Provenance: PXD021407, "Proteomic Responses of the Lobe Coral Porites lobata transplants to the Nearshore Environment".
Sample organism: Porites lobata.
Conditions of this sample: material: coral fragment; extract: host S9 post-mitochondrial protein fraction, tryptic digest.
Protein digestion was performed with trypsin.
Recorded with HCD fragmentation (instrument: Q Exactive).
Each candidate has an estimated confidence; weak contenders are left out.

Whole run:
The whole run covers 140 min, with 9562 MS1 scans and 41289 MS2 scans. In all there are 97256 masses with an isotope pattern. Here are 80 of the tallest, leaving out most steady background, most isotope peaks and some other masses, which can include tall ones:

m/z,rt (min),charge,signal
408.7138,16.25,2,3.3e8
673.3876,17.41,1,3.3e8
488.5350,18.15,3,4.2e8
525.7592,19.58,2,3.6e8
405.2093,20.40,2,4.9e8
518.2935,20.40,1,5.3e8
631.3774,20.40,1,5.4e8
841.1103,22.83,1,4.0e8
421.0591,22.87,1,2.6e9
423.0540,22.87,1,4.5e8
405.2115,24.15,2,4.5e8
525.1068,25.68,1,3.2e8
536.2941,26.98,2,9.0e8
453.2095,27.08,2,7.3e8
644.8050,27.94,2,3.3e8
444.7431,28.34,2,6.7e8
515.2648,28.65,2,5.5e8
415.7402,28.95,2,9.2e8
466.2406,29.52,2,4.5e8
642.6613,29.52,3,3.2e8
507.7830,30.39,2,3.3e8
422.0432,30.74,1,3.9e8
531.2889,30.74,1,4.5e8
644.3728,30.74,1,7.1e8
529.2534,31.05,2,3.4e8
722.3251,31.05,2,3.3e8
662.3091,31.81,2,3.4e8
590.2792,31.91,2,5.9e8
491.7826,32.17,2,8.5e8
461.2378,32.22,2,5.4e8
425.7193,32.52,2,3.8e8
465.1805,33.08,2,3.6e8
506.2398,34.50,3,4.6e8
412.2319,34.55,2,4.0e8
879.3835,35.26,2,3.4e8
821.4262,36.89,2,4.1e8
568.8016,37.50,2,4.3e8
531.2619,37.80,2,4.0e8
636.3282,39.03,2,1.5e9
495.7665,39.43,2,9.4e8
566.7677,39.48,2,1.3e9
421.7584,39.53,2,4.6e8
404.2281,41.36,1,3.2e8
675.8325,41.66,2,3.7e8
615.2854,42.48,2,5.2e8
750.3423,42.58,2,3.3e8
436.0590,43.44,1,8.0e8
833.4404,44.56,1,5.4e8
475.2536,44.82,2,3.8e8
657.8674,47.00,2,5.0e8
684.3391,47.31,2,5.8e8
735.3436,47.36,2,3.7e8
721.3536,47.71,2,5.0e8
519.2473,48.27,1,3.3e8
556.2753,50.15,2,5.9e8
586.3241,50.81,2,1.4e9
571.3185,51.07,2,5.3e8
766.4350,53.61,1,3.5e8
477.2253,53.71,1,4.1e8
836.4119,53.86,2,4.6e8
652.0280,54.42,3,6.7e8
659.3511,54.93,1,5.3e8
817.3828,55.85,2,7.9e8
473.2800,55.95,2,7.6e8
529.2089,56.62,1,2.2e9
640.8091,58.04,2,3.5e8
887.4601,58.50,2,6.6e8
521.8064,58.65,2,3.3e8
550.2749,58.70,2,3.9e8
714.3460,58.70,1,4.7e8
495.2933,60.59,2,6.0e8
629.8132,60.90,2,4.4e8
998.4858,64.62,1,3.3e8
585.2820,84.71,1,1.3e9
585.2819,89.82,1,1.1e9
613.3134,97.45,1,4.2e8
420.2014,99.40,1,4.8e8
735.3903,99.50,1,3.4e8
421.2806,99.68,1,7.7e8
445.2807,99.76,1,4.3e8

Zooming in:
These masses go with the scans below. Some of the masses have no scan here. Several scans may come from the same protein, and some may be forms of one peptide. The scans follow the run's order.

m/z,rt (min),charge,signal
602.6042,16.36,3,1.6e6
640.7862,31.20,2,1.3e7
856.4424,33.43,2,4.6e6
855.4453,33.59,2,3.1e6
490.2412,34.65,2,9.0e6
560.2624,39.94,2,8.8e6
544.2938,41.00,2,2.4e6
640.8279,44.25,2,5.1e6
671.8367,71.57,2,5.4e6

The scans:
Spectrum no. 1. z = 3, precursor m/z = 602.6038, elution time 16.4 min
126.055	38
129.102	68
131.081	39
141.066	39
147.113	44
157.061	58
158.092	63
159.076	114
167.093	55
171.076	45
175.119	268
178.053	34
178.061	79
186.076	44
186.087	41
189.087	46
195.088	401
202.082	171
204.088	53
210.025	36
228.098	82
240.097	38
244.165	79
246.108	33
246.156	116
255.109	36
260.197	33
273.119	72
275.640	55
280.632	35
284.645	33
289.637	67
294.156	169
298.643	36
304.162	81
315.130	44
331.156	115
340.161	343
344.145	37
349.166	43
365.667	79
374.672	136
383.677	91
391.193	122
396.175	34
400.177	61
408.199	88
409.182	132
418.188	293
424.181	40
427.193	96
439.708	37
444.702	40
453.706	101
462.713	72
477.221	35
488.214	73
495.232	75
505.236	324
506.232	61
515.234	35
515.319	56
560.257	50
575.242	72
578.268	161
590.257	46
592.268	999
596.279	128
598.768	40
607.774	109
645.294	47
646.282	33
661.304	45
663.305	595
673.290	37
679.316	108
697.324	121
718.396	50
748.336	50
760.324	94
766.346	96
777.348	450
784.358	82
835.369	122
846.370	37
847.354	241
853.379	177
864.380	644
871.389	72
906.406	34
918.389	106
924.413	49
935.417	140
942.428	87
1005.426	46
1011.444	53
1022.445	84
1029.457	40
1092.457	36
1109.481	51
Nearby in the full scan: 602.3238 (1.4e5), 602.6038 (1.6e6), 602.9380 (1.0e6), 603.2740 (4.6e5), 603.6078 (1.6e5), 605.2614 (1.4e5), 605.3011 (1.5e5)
Proposed peptide: GHVNSTTSSASNASNSER - 99%
Annotated peaks: 175.12 (y1), 304.16 (y2), 391.19 (y3), 505.24 (y4), 592.27 (y5), 663.31 (y6), 777.35 (y7), 864.38 (y8), 935.42 (y9), 1022.45 (y10), 1109.48 (y11), 195.09 (b2), 294.16 (b3), 408.20 (b4), 495.23 (b5), 596.28 (b6), 298.64 (b6^2), 697.32 (b7), 349.17 (b7^2), 784.36 (b8), 871.39 (b9), 942.43 (b10), 1029.46 (b11), 515.23 (b11^2), 607.77 (b13^2), 158.09 (y1-NH3), 488.21 (y4-NH3), 575.24 (y5-NH3), 645.29 (y6-H2O), 646.28 (y6-NH3), 760.32 (y7-NH3), 846.37 (y8-H2O), 847.35 (y8-NH3), 424.18 (y8-NH3^2), 918.39 (y9-NH3), 1005.43 (y10-NH3), 1092.46 (y11-NH3), 477.22 (b5-H2O), 578.27 (b6-H2O), 289.64 (b6-H2O^2), 679.32 (b7-H2O), 340.16 (b7-H2O^2), 766.35 (b8-H2O), 383.68 (b8-H2O^2), 853.38 (b9-H2O), 427.19 (b9-H2O^2), 924.41 (b10-H2O), 462.71 (b10-H2O^2), 1011.44 (b11-H2O), 506.23 (b11-H2O^2), 598.77 (b13-H2O^2), 167.09 (a2), 131.08 (int(SA-CO)), 141.07 (int(SA-H2O)), 159.08 (int(SA)), 171.08 (int(ST-H2O)), 186.09 (int(NA)), 189.09 (int(ST)), 202.08 (int(NS)), 228.10 (int(SSA-H2O)), 246.11 (int(SSA)), 255.11 (int(ASN-H2O)), 273.12 (int(ASN))

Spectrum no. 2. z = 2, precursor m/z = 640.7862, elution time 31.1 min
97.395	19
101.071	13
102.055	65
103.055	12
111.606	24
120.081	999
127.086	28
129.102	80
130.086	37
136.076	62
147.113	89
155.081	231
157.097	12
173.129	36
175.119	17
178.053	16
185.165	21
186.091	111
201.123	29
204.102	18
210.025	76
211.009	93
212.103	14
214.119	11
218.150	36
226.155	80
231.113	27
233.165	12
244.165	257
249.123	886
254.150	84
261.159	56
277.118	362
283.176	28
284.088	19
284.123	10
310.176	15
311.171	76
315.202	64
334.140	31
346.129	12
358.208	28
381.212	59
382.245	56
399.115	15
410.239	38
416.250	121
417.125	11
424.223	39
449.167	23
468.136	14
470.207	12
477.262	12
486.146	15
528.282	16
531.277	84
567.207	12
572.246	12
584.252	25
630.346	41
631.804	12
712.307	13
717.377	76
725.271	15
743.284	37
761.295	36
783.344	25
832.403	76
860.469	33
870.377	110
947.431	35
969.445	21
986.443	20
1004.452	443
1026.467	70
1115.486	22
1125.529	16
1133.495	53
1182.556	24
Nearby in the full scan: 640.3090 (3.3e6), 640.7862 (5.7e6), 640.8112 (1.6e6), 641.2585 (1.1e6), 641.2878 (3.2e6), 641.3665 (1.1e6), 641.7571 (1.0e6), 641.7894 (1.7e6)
Proposed peptide: FEGDDSVDTAPK - 99%
Annotated peaks: 147.11 (y1), 244.17 (y2), 315.20 (y3), 416.25 (y4), 531.28 (y5), 630.35 (y6), 717.38 (y7), 832.40 (y8), 947.43 (y9), 1004.45 (y10), 1133.50 (y11), 277.12 (b2), 334.14 (b3), 449.17 (b4), 129.10 (y1-H2O), 130.09 (y1-NH3), 226.16 (y2-H2O), 986.44 (y10-H2O), 1115.49 (y11-H2O), 249.12 (a2), 417.13 (int(EGDD)), 102.06 (immonium E), 120.08 (immonium F)

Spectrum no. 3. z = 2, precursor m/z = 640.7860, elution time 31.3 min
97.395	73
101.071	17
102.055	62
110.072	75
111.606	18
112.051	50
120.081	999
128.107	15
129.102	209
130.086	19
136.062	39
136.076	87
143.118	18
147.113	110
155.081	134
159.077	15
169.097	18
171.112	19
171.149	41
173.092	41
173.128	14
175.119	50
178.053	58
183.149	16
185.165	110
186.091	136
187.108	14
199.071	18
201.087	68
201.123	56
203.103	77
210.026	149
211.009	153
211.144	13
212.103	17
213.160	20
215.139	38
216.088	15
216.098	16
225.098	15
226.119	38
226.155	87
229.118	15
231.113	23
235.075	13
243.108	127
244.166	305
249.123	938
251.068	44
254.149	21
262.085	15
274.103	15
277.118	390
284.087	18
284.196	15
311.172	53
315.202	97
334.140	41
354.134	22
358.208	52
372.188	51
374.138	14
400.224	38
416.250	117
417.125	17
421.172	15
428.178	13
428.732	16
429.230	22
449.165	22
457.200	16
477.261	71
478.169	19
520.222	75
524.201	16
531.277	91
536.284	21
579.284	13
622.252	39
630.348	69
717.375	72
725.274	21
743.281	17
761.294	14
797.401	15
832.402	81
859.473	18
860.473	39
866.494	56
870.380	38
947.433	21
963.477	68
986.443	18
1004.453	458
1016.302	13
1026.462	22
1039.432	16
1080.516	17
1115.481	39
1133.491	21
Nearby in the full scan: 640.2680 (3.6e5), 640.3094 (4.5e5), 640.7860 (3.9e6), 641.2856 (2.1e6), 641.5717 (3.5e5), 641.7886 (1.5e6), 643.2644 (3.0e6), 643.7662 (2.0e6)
The same precursor as scan 2 and at about the same time. The peaks in common include scan 2's y4, y5, y6, y7, y8, y9, y10 and y11.
Proposed peptide: FEGDDSVDTAPK - 99%
Annotated peaks: 147.11 (y1), 244.17 (y2), 315.20 (y3), 416.25 (y4), 531.28 (y5), 630.35 (y6), 717.38 (y7), 832.40 (y8), 947.43 (y9), 1004.45 (y10), 1133.49 (y11), 277.12 (b2), 334.14 (b3), 449.17 (b4), 129.10 (y1-H2O), 130.09 (y1-NH3), 226.16 (y2-H2O), 986.44 (y10-H2O), 1115.48 (y11-H2O), 249.12 (a2), 421.17 (a4), 155.08 (int(TA-H2O)), 169.10 (int(AP)), 173.09 (int(TA)), 187.11 (int(SV)), 417.13 (int(EGDD)), 102.06 (immonium E), 120.08 (immonium F)

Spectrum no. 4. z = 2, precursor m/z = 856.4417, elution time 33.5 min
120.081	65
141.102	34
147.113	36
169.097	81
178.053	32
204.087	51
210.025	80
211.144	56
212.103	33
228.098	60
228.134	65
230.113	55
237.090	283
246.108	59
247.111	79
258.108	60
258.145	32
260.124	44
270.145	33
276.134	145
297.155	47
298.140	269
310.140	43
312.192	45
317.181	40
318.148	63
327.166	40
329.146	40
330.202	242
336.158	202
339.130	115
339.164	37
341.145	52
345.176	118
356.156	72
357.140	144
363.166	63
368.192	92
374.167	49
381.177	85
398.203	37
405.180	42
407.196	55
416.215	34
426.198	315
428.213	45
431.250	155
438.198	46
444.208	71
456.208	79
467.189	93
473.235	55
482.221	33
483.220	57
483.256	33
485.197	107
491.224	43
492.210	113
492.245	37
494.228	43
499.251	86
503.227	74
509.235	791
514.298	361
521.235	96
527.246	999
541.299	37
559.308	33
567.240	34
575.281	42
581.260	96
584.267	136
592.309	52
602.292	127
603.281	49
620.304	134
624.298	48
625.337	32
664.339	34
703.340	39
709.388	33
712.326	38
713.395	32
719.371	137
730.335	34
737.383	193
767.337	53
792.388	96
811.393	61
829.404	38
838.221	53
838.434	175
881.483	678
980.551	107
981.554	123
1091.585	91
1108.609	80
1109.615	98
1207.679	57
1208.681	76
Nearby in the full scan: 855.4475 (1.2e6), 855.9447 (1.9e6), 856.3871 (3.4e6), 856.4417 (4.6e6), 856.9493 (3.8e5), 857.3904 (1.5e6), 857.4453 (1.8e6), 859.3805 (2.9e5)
Proposed peptide: ESGTQVQVPAAQPAQAK with an M+2 precursor - 90%
Annotated peaks: 147.11 (y1), 514.30 (y5), 713.40 (y7), 881.48 (y9), 980.55 (y10), 1108.61 (y11), 1207.68 (y12), 730.34 (b7), 829.40 (b8), 1091.59 (y11-NH3), 357.14 (b4-H2O), 485.20 (b5-H2O), 584.27 (b6-H2O), 712.33 (b7-H2O), 811.39 (b8-H2O), 246.11 (a3), 297.16 (int(AQP)), 368.19 (int(PAAQ)), 374.17 (int(SGTQ)), 981.55 (y10 isotope), 1109.62 (y11 isotope), 1208.68 (y12 isotope)

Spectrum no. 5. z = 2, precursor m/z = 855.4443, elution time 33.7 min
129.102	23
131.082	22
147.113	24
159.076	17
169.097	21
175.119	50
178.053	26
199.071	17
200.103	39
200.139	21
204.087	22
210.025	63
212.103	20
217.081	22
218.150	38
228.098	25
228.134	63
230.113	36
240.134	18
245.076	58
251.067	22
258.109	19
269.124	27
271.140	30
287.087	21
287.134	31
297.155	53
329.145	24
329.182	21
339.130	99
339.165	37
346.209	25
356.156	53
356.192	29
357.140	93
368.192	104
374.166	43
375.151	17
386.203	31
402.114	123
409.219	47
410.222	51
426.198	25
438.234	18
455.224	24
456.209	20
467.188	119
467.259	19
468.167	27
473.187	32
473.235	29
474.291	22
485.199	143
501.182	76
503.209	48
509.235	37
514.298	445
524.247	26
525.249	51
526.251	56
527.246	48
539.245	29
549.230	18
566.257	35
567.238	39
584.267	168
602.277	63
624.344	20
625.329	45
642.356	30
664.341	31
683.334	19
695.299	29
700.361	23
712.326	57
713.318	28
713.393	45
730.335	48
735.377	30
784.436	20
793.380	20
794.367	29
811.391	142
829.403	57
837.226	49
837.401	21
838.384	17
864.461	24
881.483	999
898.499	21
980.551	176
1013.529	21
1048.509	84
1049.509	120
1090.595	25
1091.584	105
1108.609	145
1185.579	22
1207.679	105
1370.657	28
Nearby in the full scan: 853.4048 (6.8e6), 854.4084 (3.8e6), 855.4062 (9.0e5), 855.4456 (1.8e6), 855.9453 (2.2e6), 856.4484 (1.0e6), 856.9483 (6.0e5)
Proposed peptide: ESGTQVQVPAAQPAQAK - 99%
Annotated peaks: 147.11 (y1), 218.15 (y2), 346.21 (y3), 514.30 (y5), 642.36 (y6), 713.39 (y7), 784.44 (y8), 881.48 (y9), 980.55 (y10), 1108.61 (y11), 1207.68 (y12), 217.08 (b2), 375.15 (b4), 503.21 (b5), 602.28 (b6), 730.34 (b7), 829.40 (b8), 129.10 (y1-H2O), 200.14 (y2-H2O), 329.18 (y3-NH3), 625.33 (y6-NH3), 864.46 (y9-NH3), 1091.58 (y11-NH3), 199.07 (b2-H2O), 357.14 (b4-H2O), 485.20 (b5-H2O), 584.27 (b6-H2O), 712.33 (b7-H2O), 811.39 (b8-H2O), 131.08 (int(GT-CO)), 159.08 (int(GT)), 169.10 (int(PA)), 200.10 (int(AQ)), 212.10 (int(TQ-H2O)), 228.13 (int(QV)), 230.11 (int(TQ)), 240.13 (int(PAA)), 269.12 (int(GTQ-H2O)), 271.14 (int(AAQ)), 287.13 (int(GTQ)), 297.16 (int(AQP)), 356.19 (int(QVQ)), 368.19 (int(PAAQ)), 374.17 (int(SGTQ)), 386.20 (int(GTQV))

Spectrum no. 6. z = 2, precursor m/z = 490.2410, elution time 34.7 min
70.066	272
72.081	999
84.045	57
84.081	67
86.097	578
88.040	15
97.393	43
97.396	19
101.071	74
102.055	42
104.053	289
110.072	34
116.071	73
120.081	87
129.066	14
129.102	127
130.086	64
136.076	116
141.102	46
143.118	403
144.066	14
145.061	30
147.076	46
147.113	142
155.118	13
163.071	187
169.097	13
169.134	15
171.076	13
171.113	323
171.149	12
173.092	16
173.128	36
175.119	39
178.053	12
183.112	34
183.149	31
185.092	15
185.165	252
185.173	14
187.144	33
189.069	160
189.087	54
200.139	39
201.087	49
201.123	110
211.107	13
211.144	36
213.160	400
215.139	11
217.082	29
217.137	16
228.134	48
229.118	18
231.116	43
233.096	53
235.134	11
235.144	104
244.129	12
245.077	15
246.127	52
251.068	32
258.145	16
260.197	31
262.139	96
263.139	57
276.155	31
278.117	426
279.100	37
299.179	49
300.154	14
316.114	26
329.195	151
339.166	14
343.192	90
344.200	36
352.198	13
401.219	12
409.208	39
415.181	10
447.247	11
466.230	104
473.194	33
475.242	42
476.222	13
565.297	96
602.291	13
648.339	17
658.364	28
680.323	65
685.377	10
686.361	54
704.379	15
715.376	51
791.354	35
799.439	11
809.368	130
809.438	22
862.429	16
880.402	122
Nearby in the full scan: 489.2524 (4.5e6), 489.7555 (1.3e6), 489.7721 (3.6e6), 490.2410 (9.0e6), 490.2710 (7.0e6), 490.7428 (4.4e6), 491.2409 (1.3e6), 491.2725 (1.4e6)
Proposed peptide: VAEDVGFDK - 99%
Annotated peaks: 147.11 (y1), 262.14 (y2), 409.21 (y3), 466.23 (y4), 565.30 (y5), 680.32 (y6), 809.37 (y7), 880.40 (y8), 171.11 (b2), 300.15 (b3), 415.18 (b4), 129.10 (y1-H2O), 130.09 (y1-NH3), 244.13 (y2-H2O), 791.35 (y7-H2O), 143.12 (a2), 316.11 (int(AED)), 72.08 (immonium V), 84.05 (immonium E-H2O), 84.08 (immonium K-NH3), 88.04 (immonium D), 102.06 (immonium E), 120.08 (immonium F)

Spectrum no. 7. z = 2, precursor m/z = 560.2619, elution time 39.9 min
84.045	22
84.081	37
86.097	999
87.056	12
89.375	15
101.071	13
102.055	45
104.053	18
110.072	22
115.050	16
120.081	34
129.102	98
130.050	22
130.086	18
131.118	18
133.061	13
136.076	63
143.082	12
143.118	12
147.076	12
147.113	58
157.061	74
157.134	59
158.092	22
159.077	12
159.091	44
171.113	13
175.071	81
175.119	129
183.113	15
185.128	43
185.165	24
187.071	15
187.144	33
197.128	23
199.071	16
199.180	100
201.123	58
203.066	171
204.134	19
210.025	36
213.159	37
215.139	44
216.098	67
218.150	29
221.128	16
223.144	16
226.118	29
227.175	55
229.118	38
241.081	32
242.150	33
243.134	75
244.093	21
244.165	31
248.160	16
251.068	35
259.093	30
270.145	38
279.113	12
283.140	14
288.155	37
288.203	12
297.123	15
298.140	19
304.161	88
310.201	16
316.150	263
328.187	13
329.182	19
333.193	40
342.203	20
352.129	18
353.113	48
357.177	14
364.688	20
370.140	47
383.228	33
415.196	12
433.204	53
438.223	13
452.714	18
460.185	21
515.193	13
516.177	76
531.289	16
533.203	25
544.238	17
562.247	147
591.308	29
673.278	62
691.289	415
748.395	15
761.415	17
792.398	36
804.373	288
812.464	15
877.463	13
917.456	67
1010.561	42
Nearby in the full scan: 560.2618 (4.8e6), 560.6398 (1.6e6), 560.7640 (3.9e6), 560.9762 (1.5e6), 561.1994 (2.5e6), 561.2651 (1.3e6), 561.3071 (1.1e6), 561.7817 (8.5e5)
Proposed peptide: SDLLEEEER - 99%
Annotated peaks: 175.12 (y1), 304.16 (y2), 433.20 (y3), 562.25 (y4), 691.29 (y5), 804.37 (y6), 917.46 (y7), 203.07 (b2), 316.15 (b3), 158.09 (y1-NH3), 415.20 (y3-H2O), 544.24 (y4-H2O), 673.28 (y5-H2O), 298.14 (b3-H2O), 175.07 (a2), 288.16 (a3), 199.18 (int(LL-CO)), 201.12 (int(DL-CO)), 215.14 (int(LE-CO)), 227.18 (int(LL)), 229.12 (int(DL)), 241.08 (int(EE-H2O)), 243.13 (int(LE)), 259.09 (int(EE)), 342.20 (int(DLL)), 84.05 (immonium E-H2O), 86.10 (immonium L/I), 102.06 (immonium E)

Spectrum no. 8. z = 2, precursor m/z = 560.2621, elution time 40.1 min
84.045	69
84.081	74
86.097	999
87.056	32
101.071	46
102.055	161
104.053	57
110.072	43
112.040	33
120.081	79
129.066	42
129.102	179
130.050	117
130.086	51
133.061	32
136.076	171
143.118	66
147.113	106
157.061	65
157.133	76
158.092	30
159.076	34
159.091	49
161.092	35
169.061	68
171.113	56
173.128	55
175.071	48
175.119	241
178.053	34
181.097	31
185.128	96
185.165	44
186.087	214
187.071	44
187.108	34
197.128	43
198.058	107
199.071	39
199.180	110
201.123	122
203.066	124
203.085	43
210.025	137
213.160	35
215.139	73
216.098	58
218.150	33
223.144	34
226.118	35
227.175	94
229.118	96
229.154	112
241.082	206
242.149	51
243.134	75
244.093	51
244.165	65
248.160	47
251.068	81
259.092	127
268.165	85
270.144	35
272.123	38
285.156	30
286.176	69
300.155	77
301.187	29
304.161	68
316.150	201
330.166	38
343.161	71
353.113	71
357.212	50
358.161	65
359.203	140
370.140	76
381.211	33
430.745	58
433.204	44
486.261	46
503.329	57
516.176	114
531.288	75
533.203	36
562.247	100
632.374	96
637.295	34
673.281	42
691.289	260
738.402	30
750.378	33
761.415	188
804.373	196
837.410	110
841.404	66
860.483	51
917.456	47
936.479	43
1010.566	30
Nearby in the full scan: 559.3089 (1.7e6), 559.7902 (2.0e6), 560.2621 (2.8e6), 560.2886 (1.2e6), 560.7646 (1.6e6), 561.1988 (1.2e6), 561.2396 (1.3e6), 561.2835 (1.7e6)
The same precursor as scan 7 and at about the same time. Shared peaks include that scan's b3, y1, y2, y3, y4, y5, y6 and y7.
Proposed peptide: SDLLEEEER - 99%
Annotated peaks: 175.12 (y1), 304.16 (y2), 433.20 (y3), 562.25 (y4), 691.29 (y5), 804.37 (y6), 917.46 (y7), 203.07 (b2), 316.15 (b3), 158.09 (y1-NH3), 673.28 (y5-H2O), 175.07 (a2), 84.05 (immonium E-H2O), 86.10 (immonium L/I), 102.06 (immonium E)

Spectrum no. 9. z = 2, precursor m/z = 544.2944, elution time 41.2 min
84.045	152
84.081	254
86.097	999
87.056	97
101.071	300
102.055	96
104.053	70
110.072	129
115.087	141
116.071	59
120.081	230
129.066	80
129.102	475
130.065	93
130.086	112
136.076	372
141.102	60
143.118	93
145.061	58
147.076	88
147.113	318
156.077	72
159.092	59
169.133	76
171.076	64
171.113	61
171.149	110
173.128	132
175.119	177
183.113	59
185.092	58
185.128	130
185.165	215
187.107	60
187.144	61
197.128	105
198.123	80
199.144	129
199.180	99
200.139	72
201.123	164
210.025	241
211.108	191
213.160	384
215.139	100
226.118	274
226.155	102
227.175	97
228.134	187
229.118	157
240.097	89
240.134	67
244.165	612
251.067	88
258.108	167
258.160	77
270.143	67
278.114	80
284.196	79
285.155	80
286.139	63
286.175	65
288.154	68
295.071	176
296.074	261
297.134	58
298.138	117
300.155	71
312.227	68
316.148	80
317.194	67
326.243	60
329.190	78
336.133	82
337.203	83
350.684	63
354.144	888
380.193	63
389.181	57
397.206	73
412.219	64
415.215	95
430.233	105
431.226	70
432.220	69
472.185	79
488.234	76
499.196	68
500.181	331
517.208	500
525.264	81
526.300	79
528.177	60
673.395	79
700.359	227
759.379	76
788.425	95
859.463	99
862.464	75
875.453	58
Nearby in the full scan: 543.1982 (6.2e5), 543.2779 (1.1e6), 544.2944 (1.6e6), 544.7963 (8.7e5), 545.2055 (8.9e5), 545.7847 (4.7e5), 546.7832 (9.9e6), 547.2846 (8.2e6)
Proposed peptide: (ac)-SVADKLDAAR - 30%
Annotated peaks: 175.12 (y1), 317.19 (y3), 432.22 (y4), 673.40 (y6), 337.20 (y6^2), 788.43 (y7), 859.46 (y8), 430.23 (y8^2), 229.12 (b2), 300.16 (b3), 211.11 (b2-H2O), 525.26 (b5-H2O), 102.06 (a1), 201.12 (a2), 84.08 (immonium K-NH3), 86.10 (immonium L/I)

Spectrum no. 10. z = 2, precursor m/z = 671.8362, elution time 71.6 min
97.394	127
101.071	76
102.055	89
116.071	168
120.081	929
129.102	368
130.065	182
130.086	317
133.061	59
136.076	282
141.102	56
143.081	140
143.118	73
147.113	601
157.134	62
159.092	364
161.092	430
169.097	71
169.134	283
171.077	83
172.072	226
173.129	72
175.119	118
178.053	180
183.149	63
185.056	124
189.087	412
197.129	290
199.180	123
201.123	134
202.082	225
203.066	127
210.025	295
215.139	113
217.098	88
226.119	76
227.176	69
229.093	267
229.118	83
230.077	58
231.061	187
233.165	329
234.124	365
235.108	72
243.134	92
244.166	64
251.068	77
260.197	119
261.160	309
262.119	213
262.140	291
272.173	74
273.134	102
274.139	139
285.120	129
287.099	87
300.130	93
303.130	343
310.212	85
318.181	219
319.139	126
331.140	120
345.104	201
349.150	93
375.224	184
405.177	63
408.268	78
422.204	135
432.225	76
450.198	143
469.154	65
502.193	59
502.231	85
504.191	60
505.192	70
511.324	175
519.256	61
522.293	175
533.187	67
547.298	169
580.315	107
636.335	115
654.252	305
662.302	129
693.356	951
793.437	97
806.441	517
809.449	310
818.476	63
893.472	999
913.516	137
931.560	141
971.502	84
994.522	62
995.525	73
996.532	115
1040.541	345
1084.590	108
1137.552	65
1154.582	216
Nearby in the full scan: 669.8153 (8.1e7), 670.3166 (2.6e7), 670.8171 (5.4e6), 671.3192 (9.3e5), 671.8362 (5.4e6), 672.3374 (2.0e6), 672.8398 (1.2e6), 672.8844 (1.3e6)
Proposed peptide: TSNFSLGNFLDK - 99%
Annotated peaks: 147.11 (y1), 262.14 (y2), 375.22 (y3), 522.29 (y4), 636.34 (y5), 693.36 (y6), 806.44 (y7), 893.47 (y8), 1040.54 (y9), 1154.58 (y10), 189.09 (b2), 303.13 (b3), 450.20 (b4), 129.10 (y1-H2O), 130.09 (y1-NH3), 1137.55 (y10-NH3), 171.08 (b2-H2O), 285.12 (b3-H2O), 161.09 (a2), 422.20 (a4), 319.14 (int(GNF)), 331.14 (int(SNF-H2O)), 349.15 (int(SNF)), 432.23 (int(LGNF)), 120.08 (immonium F)

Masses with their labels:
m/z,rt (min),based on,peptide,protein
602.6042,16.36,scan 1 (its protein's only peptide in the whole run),GHVNSTTSSASNASNSER,C2H2-type domain-containing protein (A0ABN8NJ97) (rests on one peptide)
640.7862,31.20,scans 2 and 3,FEGDDSVDTAPK,ENTH domain-containing protein (A0ABN8RFU8)
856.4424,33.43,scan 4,ESGTQVQVPAAQPAQAK with an M+2 precursor,ENTH domain-containing protein (A0ABN8RFU8)
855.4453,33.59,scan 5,ESGTQVQVPAAQPAQAK,ENTH domain-containing protein (A0ABN8RFU8)
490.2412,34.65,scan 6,VAEDVGFDK,ENTH domain-containing protein (A0ABN8RFU8)
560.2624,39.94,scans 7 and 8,SDLLEEEER,ENTH domain-containing protein (A0ABN8RFU8)
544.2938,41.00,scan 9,(ac)-SVADKLDAAR (only a guess),"ENTH domain-containing protein (A0ABN8RFU8), if the peptide is right"
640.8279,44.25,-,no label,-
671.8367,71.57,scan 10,TSNFSLGNFLDK,ENTH domain-containing protein (A0ABN8RFU8)

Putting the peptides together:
- Scans 2, 3, 4, 5, 6, 7, 8 and 10: 5 peptides of ENTH domain-containing protein (PLOB_00020169, A0ABN8RFU8). These scans cover residues 98-109, 251-259, 321-341 and 351-367 of its 698 residues. Scan 9 may belong here too.